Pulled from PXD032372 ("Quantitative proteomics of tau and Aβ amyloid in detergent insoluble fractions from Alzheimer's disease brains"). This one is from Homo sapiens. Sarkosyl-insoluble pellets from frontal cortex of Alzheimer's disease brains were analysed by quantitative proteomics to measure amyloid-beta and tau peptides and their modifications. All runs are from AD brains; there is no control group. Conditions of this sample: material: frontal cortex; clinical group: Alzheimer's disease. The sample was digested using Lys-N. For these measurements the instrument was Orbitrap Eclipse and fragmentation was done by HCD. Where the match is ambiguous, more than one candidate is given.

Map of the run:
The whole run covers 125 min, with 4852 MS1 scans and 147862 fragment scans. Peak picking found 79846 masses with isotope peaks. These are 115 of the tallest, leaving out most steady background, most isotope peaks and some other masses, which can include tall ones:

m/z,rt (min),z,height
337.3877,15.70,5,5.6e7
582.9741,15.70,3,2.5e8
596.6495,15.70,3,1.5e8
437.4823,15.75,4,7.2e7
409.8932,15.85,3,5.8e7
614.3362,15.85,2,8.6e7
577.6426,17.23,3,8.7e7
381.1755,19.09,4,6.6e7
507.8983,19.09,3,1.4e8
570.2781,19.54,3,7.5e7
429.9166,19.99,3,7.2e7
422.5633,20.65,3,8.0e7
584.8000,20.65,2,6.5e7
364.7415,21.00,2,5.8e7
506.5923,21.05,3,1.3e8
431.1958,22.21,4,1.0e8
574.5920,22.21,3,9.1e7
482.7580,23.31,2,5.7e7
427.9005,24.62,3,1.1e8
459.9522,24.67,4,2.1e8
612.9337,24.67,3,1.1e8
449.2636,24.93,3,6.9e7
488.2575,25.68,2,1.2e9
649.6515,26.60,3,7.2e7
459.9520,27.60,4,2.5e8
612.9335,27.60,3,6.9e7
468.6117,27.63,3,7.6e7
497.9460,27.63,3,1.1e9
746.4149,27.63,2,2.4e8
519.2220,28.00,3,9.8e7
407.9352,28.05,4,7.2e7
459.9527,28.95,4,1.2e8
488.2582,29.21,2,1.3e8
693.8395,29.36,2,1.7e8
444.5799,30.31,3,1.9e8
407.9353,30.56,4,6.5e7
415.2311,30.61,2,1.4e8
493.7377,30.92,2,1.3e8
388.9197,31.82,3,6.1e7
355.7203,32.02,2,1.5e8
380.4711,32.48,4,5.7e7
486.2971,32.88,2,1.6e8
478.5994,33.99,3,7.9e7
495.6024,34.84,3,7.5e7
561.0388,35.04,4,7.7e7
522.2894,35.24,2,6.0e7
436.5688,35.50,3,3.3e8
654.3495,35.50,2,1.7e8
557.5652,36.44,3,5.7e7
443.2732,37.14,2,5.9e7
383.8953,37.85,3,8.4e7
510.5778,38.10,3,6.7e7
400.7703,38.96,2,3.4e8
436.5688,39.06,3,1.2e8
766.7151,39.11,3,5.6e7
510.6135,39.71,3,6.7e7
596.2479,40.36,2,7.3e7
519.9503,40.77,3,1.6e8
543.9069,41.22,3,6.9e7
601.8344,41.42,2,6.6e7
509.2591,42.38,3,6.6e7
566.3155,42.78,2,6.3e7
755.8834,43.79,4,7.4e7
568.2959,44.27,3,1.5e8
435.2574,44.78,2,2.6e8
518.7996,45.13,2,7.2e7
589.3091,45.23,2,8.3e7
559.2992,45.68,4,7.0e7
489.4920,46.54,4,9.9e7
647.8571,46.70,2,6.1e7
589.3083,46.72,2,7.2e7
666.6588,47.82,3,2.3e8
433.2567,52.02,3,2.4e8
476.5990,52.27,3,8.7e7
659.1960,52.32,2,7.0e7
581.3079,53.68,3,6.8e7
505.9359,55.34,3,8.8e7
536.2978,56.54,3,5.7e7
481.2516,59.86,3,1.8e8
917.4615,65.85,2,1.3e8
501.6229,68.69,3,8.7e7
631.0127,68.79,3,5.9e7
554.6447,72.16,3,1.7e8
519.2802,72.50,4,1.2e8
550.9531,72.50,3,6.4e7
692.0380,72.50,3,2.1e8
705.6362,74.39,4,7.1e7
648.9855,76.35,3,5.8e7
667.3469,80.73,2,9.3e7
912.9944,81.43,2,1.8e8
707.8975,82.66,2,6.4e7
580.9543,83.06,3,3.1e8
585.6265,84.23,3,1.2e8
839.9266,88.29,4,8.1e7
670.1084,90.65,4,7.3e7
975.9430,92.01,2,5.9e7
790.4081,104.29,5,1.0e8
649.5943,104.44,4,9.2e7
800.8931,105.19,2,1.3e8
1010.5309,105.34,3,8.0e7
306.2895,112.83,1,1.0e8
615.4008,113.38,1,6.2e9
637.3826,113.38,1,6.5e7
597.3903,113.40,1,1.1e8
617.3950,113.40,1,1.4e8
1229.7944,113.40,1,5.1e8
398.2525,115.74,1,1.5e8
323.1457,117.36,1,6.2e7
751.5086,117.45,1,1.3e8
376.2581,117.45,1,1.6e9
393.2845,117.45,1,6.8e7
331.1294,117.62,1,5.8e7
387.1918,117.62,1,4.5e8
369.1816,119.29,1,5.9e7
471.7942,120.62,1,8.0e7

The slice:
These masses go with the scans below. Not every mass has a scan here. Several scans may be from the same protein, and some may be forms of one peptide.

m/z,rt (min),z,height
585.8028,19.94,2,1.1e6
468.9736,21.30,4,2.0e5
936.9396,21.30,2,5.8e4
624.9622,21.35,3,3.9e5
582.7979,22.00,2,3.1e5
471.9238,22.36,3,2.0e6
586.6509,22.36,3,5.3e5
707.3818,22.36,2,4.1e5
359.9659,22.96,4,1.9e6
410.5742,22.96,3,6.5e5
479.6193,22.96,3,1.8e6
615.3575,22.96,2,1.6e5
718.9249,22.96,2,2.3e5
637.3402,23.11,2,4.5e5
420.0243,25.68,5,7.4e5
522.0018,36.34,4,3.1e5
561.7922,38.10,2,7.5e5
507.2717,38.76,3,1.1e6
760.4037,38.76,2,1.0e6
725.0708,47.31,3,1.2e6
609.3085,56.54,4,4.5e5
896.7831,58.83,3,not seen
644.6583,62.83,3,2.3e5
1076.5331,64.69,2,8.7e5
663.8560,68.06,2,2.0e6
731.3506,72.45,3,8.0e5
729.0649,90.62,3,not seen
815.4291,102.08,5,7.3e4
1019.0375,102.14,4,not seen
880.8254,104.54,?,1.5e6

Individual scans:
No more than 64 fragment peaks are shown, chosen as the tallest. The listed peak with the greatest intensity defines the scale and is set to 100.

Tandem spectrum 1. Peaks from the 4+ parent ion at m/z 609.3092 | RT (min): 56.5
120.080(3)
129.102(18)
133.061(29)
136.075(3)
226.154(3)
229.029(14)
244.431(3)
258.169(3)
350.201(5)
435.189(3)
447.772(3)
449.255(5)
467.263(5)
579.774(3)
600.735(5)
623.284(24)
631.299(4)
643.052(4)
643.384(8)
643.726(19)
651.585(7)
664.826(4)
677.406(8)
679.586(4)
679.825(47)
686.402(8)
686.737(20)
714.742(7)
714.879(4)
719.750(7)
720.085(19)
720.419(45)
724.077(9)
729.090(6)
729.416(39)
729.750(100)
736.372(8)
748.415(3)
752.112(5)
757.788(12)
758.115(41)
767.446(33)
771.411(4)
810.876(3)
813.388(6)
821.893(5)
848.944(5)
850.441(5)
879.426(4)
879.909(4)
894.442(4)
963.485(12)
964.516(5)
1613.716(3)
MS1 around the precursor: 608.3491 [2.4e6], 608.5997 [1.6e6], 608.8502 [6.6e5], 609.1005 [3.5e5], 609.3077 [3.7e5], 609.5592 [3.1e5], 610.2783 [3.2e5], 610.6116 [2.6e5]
Proposed sequence: KGPSPPLN(deam)GNILSC(cam)SPDRRSPSP (0.85); alternatively KGPSPPLNGN(deam)ILSC(cam)SPDRRSPSP (0.05)
Source protein: Microtubule-associated protein 1A (MAP1A, P78559)
Ions assigned for the first candidate: {"y(12)²⁺": 679.83, "y(11)²⁺": 623.28, "b(10)": 963.49, "b(7)": 677.41, "y(13)²⁺": 736.37, "y(15)-NH3²⁺": 813.39, "y(6)²⁺": 350.20, "b(5)": 467.26, "y(15)²⁺": 821.89, "b(5)-H2O": 449.26, "y(16)²⁺": 879.43, "y(8)-NH3": 894.44, "y(10)²⁺": 579.77}

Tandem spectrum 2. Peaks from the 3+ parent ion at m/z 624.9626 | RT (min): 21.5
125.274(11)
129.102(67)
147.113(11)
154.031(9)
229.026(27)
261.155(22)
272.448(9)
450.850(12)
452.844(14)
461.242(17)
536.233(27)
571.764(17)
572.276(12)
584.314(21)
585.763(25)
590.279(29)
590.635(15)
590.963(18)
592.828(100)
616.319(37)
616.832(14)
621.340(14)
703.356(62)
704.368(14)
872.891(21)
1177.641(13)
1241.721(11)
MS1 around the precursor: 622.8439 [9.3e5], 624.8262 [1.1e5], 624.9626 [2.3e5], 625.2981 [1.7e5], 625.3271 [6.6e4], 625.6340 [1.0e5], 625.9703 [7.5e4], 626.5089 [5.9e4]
Proposed sequence: KSHGKDEEC(cam)VLEAENK (0.90)
Source protein: B-cell receptor-associated protein 29 (BCAP29, Q9UHQ4)
Ions assigned: {"y(1)-H2O": 129.10, "y(6)": 703.36, "y(5)": 590.28, "b(9)²⁺": 536.23, "b(10)²⁺": 585.76, "y(2)": 261.16, "y(15)²⁺": 872.89, "y(4)": 461.24, "y(5)-H2O": 572.28, "y(1)": 147.11}

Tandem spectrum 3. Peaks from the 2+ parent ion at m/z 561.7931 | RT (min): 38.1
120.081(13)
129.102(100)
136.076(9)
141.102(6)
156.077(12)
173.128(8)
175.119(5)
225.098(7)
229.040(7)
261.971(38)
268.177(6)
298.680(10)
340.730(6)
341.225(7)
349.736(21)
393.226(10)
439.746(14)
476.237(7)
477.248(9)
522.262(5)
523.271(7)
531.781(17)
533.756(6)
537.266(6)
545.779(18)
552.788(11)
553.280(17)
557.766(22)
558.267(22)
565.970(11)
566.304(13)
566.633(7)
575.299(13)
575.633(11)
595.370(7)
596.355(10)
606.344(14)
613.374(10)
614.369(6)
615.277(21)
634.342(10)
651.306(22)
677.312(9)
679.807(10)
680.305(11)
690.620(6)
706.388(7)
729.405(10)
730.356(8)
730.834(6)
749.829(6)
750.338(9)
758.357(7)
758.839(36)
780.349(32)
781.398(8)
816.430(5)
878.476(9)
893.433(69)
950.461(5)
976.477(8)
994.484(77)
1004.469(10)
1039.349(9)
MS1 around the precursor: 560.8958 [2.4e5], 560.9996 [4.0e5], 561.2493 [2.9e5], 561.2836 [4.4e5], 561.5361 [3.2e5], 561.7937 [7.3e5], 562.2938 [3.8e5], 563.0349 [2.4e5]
Proposed sequence: KTLEEEFAR (0.99)
Source protein: STE20-like serine/threonine-protein kinase (SLK, Q9H2G2)
Ions assigned: {"y(8)": 994.48, "y(7)": 893.43, "y(6)": 780.35, "y(5)": 651.31, "precursor-NH3²⁺": 553.28, "immonium F": 120.08, "precursor-H2O²⁺": 552.79, "y(3)": 393.23, "y(8)-H2O": 976.48, "b(6)": 730.36, "y(4)": 522.26, "y(1)": 175.12}

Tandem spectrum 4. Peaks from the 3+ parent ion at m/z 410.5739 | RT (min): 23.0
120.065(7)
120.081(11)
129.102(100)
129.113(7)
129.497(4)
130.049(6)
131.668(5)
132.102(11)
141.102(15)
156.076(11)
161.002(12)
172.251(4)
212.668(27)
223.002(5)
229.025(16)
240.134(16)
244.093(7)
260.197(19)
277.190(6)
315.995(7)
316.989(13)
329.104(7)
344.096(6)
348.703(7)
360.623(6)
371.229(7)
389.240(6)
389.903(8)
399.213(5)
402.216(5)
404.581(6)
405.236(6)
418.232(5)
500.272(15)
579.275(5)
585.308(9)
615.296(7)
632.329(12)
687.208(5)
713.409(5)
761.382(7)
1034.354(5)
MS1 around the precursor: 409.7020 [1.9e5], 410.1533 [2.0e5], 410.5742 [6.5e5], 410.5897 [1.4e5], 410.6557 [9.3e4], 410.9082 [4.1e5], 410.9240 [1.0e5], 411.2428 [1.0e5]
Proposed sequence: KKLVEDQEKL (0.99)
Source protein: B-cell receptor-associated protein 29 (BCAP29, Q9UHQ4)
Ions assigned: {"b(2)²⁺": 129.10, "y(2)": 260.20, "y(4)-NH3": 500.27, "y(5)": 632.33, "y(1)": 132.10, "DQ internal": 244.09, "y(3)-H2O": 371.23, "y(5)-NH3": 615.30, "b(6)-NH3²⁺": 348.70, "y(3)": 389.24}

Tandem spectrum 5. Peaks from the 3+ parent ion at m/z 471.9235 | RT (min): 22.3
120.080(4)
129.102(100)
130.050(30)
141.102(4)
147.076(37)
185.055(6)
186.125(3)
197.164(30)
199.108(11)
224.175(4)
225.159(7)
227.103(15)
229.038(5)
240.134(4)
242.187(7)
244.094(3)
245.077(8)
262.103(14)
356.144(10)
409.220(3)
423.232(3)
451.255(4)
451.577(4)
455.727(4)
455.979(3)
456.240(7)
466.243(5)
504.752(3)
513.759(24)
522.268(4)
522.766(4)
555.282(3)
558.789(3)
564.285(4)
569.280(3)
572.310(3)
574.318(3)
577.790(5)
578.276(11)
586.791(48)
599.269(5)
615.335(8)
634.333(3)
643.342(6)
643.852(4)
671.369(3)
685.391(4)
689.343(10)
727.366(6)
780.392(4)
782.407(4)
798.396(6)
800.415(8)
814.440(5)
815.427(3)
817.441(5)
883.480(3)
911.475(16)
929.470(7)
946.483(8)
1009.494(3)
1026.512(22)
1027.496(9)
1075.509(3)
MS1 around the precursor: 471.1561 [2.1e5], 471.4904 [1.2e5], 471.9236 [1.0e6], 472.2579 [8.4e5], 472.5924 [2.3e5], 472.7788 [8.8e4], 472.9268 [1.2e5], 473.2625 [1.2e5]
Proposed sequence: KIPEEKDKALDQ (0.99)
Source protein: Microtubule-associated protein 1A (MAP1A, P78559)
Ions assigned: {"y(10)²⁺": 586.79, "y(1)": 147.08, "y(1)-NH3": 130.05, "y(2)": 262.10, "y(10)-NH3²⁺": 578.28, "PEE internal": 356.14, "y(6)": 689.34, "y(8)": 946.48, "y(2)-NH3": 245.08, "y(7)-NH3": 800.42, "b(2)-NH3": 225.16, "b(2)": 242.19, "y(11)²⁺": 643.34, "y(7)": 817.44, "y(10)-H2O²⁺": 577.79, "precursor-NH3³⁺": 466.24, "PEEKD internal": 599.27, "b(2)-H2O": 224.18, "b(4)-NH3": 451.26, "y(5)": 574.32, "y(11)-H2O²⁺": 634.33, "y(2)-H2O": 244.09, "y(7)²⁺": 409.22}

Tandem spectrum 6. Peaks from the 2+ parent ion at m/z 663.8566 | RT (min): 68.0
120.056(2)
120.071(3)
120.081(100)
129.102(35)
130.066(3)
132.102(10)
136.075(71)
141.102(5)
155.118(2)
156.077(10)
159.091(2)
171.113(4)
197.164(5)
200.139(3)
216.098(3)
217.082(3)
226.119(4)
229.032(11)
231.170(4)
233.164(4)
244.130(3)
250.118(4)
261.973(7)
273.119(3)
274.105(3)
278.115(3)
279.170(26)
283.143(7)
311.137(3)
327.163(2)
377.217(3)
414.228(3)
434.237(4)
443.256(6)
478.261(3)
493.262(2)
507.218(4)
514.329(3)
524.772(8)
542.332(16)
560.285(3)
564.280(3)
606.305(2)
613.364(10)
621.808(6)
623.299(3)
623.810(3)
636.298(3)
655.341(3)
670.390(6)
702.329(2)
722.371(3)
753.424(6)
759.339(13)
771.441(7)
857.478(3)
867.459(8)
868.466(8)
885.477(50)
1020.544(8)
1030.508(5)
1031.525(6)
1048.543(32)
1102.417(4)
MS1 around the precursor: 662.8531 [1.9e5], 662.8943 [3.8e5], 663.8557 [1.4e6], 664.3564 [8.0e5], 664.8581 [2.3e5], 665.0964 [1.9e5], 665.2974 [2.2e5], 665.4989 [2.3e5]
Proposed sequence: KSQVVAGTNYFI (0.99)
Source protein: Cystatin-B (CSTB, P04080)
Ions assigned: {"immonium F": 120.08, "immonium Y": 136.08, "b(9)": 885.48, "b(10)": 1048.54, "y(2)": 279.17, "b(5)": 542.33, "b(6)": 613.36, "y(1)": 132.10, "b(10)²⁺": 524.77, "b(9)-NH3": 868.47, "b(9)-H2O": 867.46, "a(10)": 1020.54, "b(8)": 771.44, "YF-CO internal": 283.14, "b(4)": 443.26, "b(10)-NH3": 1031.53, "b(8)-H2O": 753.42, "b(7)": 670.39, "b(9)-H2O²⁺": 434.24, "NY-CO internal": 250.12, "VA internal": 171.11, "b(8)-H2O²⁺": 377.22, "NY internal": 278.12, "GTN internal": 273.12, "SQ internal": 216.10, "YF internal": 311.14, "a(9)": 857.48, "precursor-NH3²⁺": 655.34, "b(3)-NH3": 327.16}

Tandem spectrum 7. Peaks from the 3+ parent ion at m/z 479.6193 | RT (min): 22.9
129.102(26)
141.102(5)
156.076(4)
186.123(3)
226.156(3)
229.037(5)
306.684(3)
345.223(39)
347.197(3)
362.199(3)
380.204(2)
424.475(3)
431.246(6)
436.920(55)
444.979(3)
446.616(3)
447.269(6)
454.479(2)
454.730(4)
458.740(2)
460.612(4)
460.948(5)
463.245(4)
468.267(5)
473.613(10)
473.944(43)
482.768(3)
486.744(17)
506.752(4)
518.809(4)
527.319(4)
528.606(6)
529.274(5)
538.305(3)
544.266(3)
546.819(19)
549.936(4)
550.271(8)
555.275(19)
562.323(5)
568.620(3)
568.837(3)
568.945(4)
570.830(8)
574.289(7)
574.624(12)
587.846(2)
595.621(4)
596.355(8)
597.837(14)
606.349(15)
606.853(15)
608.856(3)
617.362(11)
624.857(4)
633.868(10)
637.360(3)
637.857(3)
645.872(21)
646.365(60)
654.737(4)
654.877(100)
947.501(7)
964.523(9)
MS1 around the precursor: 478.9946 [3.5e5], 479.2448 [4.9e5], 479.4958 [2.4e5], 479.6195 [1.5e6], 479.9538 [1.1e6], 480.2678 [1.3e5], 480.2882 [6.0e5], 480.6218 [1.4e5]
Proposed sequence: KPASPARRLDLRG (0.90)
Source protein: Microtubule-associated protein 1A (MAP1A, P78559)
Ions assigned: {"y(12)²⁺": 654.88, "y(12)-NH3²⁺": 646.37, "y(12)³⁺": 436.92, "precursor-NH3³⁺": 473.94, "y(3)": 345.22, "y(12)-H2O²⁺": 645.87, "b(10)²⁺": 546.82, "y(11)²⁺ M+1": 606.85, "y(11)²⁺": 606.35, "y(11)-NH3²⁺": 597.84, "precursor-H2O³⁺": 473.61, "y(10)²⁺": 570.83, "y(10)-NH3²⁺": 562.32, "y(9)²⁺": 527.32, "y(9)-NH3²⁺": 518.81, "b(10)-NH3²⁺": 538.31, "b(2)": 226.16}

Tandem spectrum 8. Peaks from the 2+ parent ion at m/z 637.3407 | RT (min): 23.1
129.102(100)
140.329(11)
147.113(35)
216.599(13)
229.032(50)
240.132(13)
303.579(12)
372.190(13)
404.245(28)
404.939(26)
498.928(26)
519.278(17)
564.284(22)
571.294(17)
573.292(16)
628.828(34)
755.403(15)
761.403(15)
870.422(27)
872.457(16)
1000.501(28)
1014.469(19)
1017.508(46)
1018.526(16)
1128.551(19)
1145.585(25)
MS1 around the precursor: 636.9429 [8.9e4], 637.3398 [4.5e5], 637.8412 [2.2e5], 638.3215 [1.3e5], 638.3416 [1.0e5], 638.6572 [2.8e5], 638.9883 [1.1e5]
Proposed sequence: KQQQELDGSLK (0.99)
Source protein: STE20-like serine/threonine-protein kinase (SLK, Q9H2G2)
Ions assigned: {"y(1)-H2O": 129.10, "y(9)": 1017.51, "y(1)": 147.11, "precursor-NH3²⁺": 628.83, "y(9)-NH3": 1000.50, "y(4)": 404.25, "b(7)": 870.42, "y(10)": 1145.59, "b(10)²⁺": 564.28, "y(10)-NH3": 1128.55, "b(9)": 1014.47, "y(5)": 519.28, "y(10)²⁺": 573.29, "b(6)": 755.40, "y(7)": 761.40, "b(2)-NH3": 240.13}

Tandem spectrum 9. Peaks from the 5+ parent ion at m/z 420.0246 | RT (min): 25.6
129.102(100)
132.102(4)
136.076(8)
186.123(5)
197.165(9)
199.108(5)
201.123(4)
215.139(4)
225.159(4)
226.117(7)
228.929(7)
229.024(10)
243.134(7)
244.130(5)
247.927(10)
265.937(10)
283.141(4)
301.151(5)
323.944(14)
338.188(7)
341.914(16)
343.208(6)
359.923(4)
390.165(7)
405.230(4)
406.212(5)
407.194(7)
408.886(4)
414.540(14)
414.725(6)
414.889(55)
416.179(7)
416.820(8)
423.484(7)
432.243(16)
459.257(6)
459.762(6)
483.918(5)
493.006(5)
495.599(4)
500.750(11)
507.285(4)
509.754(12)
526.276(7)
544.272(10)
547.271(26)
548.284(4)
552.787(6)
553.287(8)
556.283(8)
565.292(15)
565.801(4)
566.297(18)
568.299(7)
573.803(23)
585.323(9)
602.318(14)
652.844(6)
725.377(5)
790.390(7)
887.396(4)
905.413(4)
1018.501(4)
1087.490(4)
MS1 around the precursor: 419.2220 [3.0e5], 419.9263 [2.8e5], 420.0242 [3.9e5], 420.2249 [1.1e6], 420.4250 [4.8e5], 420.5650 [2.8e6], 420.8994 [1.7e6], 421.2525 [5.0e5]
Proposed sequence: unknown

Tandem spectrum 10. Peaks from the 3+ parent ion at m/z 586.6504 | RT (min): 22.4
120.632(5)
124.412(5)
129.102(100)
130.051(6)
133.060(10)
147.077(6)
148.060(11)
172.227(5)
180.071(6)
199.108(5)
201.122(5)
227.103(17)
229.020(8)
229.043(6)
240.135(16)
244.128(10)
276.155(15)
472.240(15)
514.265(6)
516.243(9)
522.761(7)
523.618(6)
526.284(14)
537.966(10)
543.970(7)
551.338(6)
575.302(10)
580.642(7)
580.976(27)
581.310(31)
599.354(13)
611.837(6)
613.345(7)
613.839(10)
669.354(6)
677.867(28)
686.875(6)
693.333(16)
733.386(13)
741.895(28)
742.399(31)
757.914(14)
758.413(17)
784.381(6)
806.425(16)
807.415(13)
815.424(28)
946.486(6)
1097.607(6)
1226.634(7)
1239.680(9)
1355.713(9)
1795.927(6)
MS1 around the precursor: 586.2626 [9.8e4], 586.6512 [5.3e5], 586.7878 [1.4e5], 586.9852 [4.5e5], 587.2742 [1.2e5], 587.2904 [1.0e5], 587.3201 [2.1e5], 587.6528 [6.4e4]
Proposed sequence: KDLEQKDRVLEQKE (0.99)
Source protein: Microtubule-associated protein 1A (MAP1A, P78559)
Ions assigned: {"precursor-NH3³⁺ M+1": 581.31, "b(6)": 742.40, "b(12)²⁺": 741.90, "y(13)²⁺": 815.42, "b(11)²⁺": 677.87, "precursor-NH3³⁺": 580.98, "b(2)-NH3": 227.10, "y(12)²⁺ M+1": 758.41, "y(13)-H2O²⁺": 806.43, "y(2)": 276.16, "y(12)²⁺": 757.91, "b(12)-NH3²⁺": 733.39, "y(1)": 148.06, "b(2)": 244.13, "b(10)²⁺": 613.35, "precursor-H2O³⁺": 580.64, "y(1)-H2O": 130.05, "b(11)-NH3²⁺": 669.35}

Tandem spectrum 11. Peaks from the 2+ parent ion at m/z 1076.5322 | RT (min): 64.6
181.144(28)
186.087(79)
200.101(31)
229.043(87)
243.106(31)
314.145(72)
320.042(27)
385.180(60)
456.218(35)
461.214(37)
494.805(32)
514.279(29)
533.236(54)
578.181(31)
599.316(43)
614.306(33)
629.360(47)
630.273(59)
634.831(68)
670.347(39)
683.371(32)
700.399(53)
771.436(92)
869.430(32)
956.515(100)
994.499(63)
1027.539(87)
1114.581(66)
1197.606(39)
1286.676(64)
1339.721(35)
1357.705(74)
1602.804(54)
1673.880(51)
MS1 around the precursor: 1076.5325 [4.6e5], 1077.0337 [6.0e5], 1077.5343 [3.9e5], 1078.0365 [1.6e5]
Proposed sequence: KTVQTAAANAASTAASSAAQNAF (0.90)
Source protein: Secretory carrier-associated membrane protein 1 (SCAMP1, O15126)
Ions assigned: {"b(10)": 956.52, "b(8)": 771.44, "AN internal": 186.09, "b(15)": 1357.71, "AQN internal": 314.15, "b(14)-H2O²⁺": 634.83, "b(12)": 1114.58, "b(14)": 1286.68, "AAQN internal": 385.18, "b(18)": 1602.80, "y(5)-NH3": 533.24, "b(7)": 700.40, "b(6)": 629.36, "b(13)-H2O²⁺": 599.32, "b(15)-H2O²⁺": 670.35, "y(4)-H2O": 461.21, "b(7)-NH3": 683.37, "AQ internal": 200.10, "QN internal": 243.11, "b(11)²⁺": 514.28}

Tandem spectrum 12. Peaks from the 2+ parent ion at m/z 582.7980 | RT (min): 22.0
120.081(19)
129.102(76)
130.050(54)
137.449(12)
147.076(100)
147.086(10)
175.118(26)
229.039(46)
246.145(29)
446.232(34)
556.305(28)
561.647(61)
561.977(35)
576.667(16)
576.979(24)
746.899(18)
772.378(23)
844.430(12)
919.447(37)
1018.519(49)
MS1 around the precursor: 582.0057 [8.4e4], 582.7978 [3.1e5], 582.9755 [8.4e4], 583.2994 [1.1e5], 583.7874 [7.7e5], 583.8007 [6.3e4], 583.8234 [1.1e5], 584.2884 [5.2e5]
Proposed sequence: KKEEQEFVQ (0.85); alternatively none of these (0.15)
Source protein: a variant or close relative of STE20-like serine/threonine-protein kinase (SLK, Q9H2G2)
Ions assigned: {"y(1)": 147.08, "y(1)-NH3": 130.05, "b(8)": 1018.52, "b(7)": 919.45, "y(2)": 246.15, "b(6)": 772.38, "immonium F": 120.08}

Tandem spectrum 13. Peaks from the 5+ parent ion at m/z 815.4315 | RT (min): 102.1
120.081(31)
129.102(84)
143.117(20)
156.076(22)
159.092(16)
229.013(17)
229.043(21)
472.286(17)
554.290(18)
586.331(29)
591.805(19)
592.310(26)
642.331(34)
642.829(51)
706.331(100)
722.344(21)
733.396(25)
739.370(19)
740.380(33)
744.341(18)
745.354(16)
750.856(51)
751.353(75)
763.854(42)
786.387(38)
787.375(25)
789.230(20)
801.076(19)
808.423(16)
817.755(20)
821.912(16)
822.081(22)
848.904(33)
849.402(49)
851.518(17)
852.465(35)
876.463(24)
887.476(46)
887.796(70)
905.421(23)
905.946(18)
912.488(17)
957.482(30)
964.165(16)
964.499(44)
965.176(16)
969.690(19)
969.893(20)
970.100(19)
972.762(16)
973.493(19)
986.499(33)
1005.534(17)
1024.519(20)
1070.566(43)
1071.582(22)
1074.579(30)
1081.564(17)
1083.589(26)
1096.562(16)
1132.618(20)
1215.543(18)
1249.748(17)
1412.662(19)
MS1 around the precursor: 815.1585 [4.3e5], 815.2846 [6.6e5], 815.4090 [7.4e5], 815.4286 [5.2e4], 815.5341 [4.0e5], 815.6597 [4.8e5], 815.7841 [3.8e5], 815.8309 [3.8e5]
Proposed sequence: KILDVGC(cam)GGGLLTEPLGRLGASVIGIDPVDENIKTAQC(cam)H (0.90)
Source protein: Ubiquinone biosynthesis O-methyltransferase, mitochondrial (COQ3, Q9NZJ6)
Ions assigned: {"y(12)²⁺": 706.33, "y(15)²⁺ M+1": 849.40, "y(25)³⁺": 887.48, "y(27)³⁺ M+1": 964.50, "b(11)": 1070.57, "y(13)²⁺": 763.85, "y(15)²⁺": 848.90, "b(10)": 957.48, "b(22)-NH3²⁺": 1074.58, "y(1)": 156.08, "b(23)²⁺": 1132.62, "y(10)": 1215.54, "y(6)": 744.34, "y(32)³⁺": 1096.56, "y(27)³⁺": 964.17}

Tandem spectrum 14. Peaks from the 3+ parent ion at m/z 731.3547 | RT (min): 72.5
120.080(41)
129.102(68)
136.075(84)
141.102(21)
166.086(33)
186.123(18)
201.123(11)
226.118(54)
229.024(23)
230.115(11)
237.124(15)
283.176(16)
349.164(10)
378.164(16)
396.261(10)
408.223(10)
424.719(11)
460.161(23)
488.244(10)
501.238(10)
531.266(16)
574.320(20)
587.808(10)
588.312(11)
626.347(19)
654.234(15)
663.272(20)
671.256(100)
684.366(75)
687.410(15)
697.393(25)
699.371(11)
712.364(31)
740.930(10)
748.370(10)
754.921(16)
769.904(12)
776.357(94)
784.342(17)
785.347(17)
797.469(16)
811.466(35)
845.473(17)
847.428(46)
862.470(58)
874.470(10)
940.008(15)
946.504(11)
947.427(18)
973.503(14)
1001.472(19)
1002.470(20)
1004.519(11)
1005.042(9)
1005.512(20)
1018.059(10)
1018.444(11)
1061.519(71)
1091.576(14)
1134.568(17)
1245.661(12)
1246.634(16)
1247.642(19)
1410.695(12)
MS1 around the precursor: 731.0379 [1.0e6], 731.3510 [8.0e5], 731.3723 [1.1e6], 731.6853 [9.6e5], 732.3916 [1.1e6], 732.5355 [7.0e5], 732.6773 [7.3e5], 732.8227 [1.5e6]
Proposed sequence: KGSSGAPVYVDLAYIPNHC(cam)SG (0.99)
Source protein: Microtubule-associated protein 1A (MAP1A, P78559)
Ions assigned: {"y(6)": 671.26, "immonium Y": 136.08, "b(8)": 684.37, "b(11)": 1061.52, "GAP internal": 226.12, "b(9)": 847.43, "y(4)": 460.16, "b(2)": 186.12, "y(7) M+1": 785.35, "y(7)": 784.34, "YVD internal": 378.16, "b(11)²⁺": 531.27, "y(6)-NH3": 654.23, "b(13)": 1245.66, "b(10)": 946.50, "b(12)²⁺ M+1": 588.31, "y(9)": 1018.44, "PNH internal": 349.16, "b(12)²⁺": 587.81, "b(6)": 488.24}
Likely interfering peptide: KM(ox)ADSGGLPQVTQPGKLTEAF, charge 3, m/z 731.04; its peaks: y(1) 166.09, y(2) 237.12, b(7) 663.27, b(8) 776.36, y(8) 862.47, b(10) 1001.47, y(10) 1091.58

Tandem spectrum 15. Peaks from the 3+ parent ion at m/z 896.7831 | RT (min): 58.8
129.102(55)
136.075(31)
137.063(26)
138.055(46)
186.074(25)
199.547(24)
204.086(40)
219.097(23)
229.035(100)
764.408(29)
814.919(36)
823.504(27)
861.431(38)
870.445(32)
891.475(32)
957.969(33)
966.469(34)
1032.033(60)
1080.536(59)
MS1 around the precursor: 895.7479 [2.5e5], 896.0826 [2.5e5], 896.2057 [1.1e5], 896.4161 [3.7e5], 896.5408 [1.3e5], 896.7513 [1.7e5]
Proposed sequence: KEPSSPPPAPTSSTFGLQDGNLRAPH (0.60); alternatively none of these (0.40)
Source protein: MICOS complex subunit MIC25 (CHCHD6, Q9BRQ6), if the peptide is right
Ions assigned: {"y(20)²⁺": 1032.03, "y(21)²⁺": 1080.54, "y(8)-H2O": 861.43, "b(9)": 891.48, "y(7)": 764.41}

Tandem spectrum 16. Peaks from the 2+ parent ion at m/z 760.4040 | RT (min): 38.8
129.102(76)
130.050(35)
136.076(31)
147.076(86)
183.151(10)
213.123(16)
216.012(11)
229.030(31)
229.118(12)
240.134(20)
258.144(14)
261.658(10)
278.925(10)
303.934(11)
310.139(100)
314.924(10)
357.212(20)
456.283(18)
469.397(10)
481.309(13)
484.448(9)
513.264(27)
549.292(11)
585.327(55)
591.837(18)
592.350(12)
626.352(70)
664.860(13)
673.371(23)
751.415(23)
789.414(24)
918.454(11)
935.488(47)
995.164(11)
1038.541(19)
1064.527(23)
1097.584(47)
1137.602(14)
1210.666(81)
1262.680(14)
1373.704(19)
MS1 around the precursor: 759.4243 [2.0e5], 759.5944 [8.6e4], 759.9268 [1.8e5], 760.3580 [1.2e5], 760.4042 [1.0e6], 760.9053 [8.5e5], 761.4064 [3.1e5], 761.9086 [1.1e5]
Proposed sequence: KEVVEPKDTAIYQ (0.99)
Source protein: Microtubule-associated protein 1A (MAP1A, P78559)
Ions assigned: {"y(2)": 310.14, "y(1)": 147.08, "b(11)": 1210.67, "PKDTAI internal": 626.35, "b(5)": 585.33, "y(8)": 935.49, "b(10)": 1097.58, "y(1)-NH3": 130.05, "immonium Y": 136.08, "PKDTA internal": 513.26, "y(9)": 1064.53, "b(2)-H2O": 240.13, "b(3)": 357.21, "b(4)": 456.28, "y(11)": 1262.68, "b(2)": 258.14, "EV internal": 229.12, "y(8)-NH3": 918.45, "b(10)²⁺": 549.29}

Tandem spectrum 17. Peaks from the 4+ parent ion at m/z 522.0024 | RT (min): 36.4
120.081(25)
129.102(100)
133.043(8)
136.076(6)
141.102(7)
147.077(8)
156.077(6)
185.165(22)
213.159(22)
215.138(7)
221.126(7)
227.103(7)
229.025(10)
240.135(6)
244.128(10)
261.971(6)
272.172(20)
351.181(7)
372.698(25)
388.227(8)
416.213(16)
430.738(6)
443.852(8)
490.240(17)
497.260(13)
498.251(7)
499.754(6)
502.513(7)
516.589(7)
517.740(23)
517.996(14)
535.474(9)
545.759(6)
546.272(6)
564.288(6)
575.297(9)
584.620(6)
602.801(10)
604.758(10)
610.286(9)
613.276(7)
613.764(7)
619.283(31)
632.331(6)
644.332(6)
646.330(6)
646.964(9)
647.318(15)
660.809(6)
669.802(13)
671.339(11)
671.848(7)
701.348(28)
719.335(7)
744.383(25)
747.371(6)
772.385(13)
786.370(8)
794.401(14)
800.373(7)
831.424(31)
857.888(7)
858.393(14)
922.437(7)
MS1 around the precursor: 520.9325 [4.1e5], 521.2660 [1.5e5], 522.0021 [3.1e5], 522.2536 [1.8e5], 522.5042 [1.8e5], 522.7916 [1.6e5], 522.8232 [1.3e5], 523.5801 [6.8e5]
Proposed sequence: KELDEEHSQELKEWRE (0.99)
Source protein: STE20-like serine/threonine-protein kinase (SLK, Q9H2G2)
Ions assigned: {"y(4)": 619.28, "precursor-NH3⁴⁺": 517.74, "y(3)": 490.24, "y(13)²⁺ M+1": 858.39, "b(11)²⁺": 669.80, "y(10)²⁺": 671.34, "y(9)²⁺": 602.80, "b(10)-NH3²⁺": 604.76, "y(13)²⁺": 857.89, "b(10)²⁺": 613.28, "y(12)²⁺": 800.37, "b(2)-H2O": 240.14, "y(5)": 747.37, "b(11)-H2O²⁺": 660.81, "y(6)²⁺": 430.74}

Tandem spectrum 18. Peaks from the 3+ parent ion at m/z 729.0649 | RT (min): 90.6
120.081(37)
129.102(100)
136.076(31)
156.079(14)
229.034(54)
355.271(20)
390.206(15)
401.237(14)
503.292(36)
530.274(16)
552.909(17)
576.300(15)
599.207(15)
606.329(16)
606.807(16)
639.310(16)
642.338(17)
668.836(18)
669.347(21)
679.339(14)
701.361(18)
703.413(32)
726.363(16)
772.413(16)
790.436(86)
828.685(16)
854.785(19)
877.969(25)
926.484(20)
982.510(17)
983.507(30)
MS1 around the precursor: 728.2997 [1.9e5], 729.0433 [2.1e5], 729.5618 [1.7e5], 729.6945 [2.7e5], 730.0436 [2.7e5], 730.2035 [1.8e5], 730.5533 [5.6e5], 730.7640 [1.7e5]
Proposed sequence: KIIQEQDAGLDALSSIISRQ (0.90)
Source protein: Syntaxin-8 (STX8, Q9UNK0)
Ions assigned: {"y(7)": 790.44, "y(4)": 503.29, "y(6)": 703.41, "b(9)": 983.51, "b(3)": 355.27, "b(8)": 926.48, "y(7)-H2O": 772.41, "b(11)²⁺": 606.33, "y(3)": 390.21, "LSSI internal": 401.24}

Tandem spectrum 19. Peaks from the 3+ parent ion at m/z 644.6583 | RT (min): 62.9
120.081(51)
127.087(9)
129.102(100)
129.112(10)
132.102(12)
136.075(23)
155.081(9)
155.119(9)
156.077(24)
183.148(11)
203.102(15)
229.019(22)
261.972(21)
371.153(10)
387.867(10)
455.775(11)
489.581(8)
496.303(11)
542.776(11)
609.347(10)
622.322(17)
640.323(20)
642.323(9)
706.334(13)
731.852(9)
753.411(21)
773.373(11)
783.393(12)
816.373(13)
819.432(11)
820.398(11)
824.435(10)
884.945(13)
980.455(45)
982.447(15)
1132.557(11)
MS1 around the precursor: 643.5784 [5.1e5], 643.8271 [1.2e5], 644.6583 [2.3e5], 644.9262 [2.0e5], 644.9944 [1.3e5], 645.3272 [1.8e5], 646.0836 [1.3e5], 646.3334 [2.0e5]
Proposed sequence: KSEPPTLAQPSRWSSNF (0.90)
Source protein: STE20-like serine/threonine-protein kinase (SLK, Q9H2G2)
Ions assigned: {"immonium F": 120.08, "y(8)": 980.46, "b(7)": 753.41, "b(6)": 640.32, "b(6)-H2O": 622.32, "b(14)²⁺": 783.39, "b(8)": 824.44, "immonium R": 129.11}

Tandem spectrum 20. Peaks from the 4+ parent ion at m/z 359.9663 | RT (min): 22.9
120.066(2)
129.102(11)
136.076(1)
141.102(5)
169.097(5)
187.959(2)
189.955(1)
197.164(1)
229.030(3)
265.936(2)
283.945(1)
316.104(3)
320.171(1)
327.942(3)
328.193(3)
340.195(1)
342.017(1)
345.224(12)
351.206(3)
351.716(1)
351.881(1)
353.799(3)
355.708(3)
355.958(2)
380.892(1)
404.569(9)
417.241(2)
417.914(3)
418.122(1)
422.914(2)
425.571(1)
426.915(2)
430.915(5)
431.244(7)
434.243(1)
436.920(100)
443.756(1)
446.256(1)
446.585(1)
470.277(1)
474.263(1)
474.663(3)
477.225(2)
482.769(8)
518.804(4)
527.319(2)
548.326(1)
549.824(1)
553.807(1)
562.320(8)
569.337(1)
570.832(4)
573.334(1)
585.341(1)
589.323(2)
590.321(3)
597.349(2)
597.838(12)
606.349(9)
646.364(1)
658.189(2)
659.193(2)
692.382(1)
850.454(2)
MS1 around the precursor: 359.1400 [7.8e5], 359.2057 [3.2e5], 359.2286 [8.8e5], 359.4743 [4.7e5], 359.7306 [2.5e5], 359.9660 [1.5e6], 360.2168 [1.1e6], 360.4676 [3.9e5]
The same neutral mass as scan 7, at another charge and at about the same time. Recurring here: scan 7's y(3), y(9)²⁺, y(10)²⁺, y(11)²⁺ and y(12)³⁺.
Proposed sequence: KPASPARRLDLRG (0.99)
Source protein: Microtubule-associated protein 1A (MAP1A, P78559)
Ions assigned: {"y(12)³⁺": 436.92, "y(3)": 345.22, "y(11)-NH3²⁺": 597.84, "y(11)³⁺": 404.57, "y(11)²⁺": 606.35, "y(10)-NH3²⁺": 562.32, "PA-CO internal": 141.10, "PA internal": 169.10, "y(9)-NH3²⁺": 518.80, "y(10)²⁺": 570.83, "y(3)-NH3": 328.19, "y(12)⁴⁺": 327.94, "precursor-NH3⁴⁺": 355.71, "precursor-NH3⁴⁺ M+1": 355.96, "y(9)²⁺": 527.32, "y(11)-H2O²⁺": 597.35, "y(10)³⁺": 380.89, "y(8)-NH3²⁺": 470.28, "y(9)³⁺": 351.88, "y(12)-NH3²⁺": 646.36, "y(5)": 573.33}

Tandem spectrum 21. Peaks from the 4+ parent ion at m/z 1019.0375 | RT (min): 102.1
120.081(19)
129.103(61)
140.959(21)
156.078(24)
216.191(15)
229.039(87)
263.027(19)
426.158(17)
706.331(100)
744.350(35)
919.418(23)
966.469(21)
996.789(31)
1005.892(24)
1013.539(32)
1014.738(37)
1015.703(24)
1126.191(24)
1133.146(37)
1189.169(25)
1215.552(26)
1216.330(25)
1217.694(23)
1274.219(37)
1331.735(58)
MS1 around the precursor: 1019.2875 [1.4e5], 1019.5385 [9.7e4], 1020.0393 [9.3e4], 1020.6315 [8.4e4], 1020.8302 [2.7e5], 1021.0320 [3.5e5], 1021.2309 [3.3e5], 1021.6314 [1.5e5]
Same neutral mass as scan 13, in a different charge state and at about the same time. The peaks in common include scan 13's y(1), y(6), y(10) and y(12)²⁺.
Proposed sequence: KILDVGC(cam)GGGLLTEPLGRLGASVIGIDPVDENIKTAQC(cam)H (0.60); alternatively none of these (0.40)
Source protein: Ubiquinone biosynthesis O-methyltransferase, mitochondrial (COQ3, Q9NZJ6), if the peptide is right
Ions assigned: {"y(12)²⁺": 706.33, "b(27)²⁺": 1331.74, "b(26)²⁺": 1274.22, "y(6)": 744.35, "y(10)": 1215.55, "b(24)²⁺": 1189.17, "y(1)": 156.08, "b(25)²⁺": 1217.69, "y(3)-H2O": 426.16}

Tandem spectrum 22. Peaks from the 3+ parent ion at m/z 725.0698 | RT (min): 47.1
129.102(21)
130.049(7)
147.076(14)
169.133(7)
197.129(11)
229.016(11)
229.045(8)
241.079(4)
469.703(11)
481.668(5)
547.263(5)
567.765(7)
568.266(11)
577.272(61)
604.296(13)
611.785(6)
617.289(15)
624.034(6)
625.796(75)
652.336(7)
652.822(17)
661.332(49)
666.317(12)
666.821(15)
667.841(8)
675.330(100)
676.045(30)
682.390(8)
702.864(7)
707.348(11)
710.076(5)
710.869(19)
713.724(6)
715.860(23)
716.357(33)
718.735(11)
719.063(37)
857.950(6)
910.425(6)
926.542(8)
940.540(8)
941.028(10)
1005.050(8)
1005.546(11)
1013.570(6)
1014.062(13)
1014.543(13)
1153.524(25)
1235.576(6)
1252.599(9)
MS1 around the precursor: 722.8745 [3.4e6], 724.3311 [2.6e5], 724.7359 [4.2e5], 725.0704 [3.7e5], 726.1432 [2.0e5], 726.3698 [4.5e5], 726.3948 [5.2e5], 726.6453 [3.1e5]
Proposed sequence: no confident match

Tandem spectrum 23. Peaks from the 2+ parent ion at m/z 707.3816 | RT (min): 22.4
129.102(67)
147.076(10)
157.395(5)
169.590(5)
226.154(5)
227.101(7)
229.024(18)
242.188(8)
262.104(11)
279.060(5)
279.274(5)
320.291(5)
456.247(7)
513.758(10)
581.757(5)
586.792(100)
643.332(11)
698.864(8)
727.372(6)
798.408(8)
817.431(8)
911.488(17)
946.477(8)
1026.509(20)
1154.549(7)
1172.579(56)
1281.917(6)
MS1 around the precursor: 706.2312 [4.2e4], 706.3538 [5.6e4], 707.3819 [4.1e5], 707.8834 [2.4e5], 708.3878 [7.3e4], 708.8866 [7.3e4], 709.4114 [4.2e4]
The same neutral mass as scan 5, at another charge and at about the same time. Recurring here: that scan's b(2), y(1), y(2), y(7), y(8), y(10)²⁺ and y(11)²⁺.
Proposed sequence: KIPEEKDKALDQ (0.98)
Source protein: Microtubule-associated protein 1A (MAP1A, P78559)
Ions assigned: {"y(10)²⁺": 586.79, "y(10)": 1172.58, "y(2)": 262.10, "y(11)²⁺": 643.33, "y(1)": 147.08, "y(7)": 817.43, "y(8)": 946.48, "b(2)": 242.19, "precursor-NH3²⁺": 698.86, "y(10)-H2O": 1154.55, "PE internal": 227.10}

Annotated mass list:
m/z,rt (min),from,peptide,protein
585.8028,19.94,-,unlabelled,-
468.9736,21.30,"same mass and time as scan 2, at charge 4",KSHGKDEEC(cam)VLEAENK,BCAP29
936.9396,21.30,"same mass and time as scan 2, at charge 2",KSHGKDEEC(cam)VLEAENK,BCAP29
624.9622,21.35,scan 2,KSHGKDEEC(cam)VLEAENK,BCAP29
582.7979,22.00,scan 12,KKEEQEFVQ,a variant or close relative of SLK
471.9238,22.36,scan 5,KIPEEKDKALDQ,MAP1A
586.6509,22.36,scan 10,KDLEQKDRVLEQKE,MAP1A
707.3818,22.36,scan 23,KIPEEKDKALDQ,MAP1A
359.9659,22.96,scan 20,KPASPARRLDLRG,MAP1A
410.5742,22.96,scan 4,KKLVEDQEKL,BCAP29
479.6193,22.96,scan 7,KPASPARRLDLRG,MAP1A
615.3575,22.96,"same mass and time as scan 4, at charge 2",KKLVEDQEKL,BCAP29
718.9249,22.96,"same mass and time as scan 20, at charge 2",KPASPARRLDLRG,MAP1A
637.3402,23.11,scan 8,KQQQELDGSLK,SLK
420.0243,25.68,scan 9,unlabelled,-
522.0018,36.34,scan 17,KELDEEHSQELKEWRE,SLK
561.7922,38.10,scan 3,KTLEEEFAR,SLK
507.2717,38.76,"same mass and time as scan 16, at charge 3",KEVVEPKDTAIYQ,MAP1A
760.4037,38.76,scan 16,KEVVEPKDTAIYQ,MAP1A
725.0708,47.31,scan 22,unlabelled,-
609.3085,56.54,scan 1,KGPSPPLN(deam)GNILSC(cam)SPDRRSPSP,MAP1A
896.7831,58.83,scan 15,KEPSSPPPAPTSSTFGLQDGNLRAPH (uncertain),"CHCHD6, if the peptide is right"
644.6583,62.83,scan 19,KSEPPTLAQPSRWSSNF,SLK
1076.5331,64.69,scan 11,KTVQTAAANAASTAASSAAQNAF,SCAMP1
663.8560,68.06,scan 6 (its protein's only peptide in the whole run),KSQVVAGTNYFI,CSTB (rests on one peptide)
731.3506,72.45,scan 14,KGSSGAPVYVDLAYIPNHC(cam)SG,MAP1A
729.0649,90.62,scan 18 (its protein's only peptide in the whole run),KIIQEQDAGLDALSSIISRQ,STX8 (rests on one peptide)
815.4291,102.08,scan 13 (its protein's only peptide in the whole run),KILDVGC(cam)GGGLLTEPLGRLGASVIGIDPVDENIKTAQC(cam)H,COQ3 (rests on one peptide)
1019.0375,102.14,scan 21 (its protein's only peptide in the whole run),KILDVGC(cam)GGGLLTEPLGRLGASVIGIDPVDENIKTAQC(cam)H (uncertain),"COQ3, if the peptide is right (rests on one peptide)"
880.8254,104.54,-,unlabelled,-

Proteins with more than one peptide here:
- Scans 1, 5, 7, 10, 14, 16, 20 and 23: 6 peptides of Microtubule-associated protein 1A (MAP1A, P78559). These scans cover residues 1377-1389, 1476-1501, 2071-2093, 2614-2626 and 2684-2704 of its 2803 residues.
- Scans 2 and 4: 2 peptides of B-cell receptor-associated protein 29 (BCAP29, Q9UHQ4). These scans cover residues 163-187 of its 241 residues.
- Scans 3, 8, 12, 17 and 19: 5 peptides of STE20-like serine/threonine-protein kinase (SLK, Q9H2G2) or of its close relatives.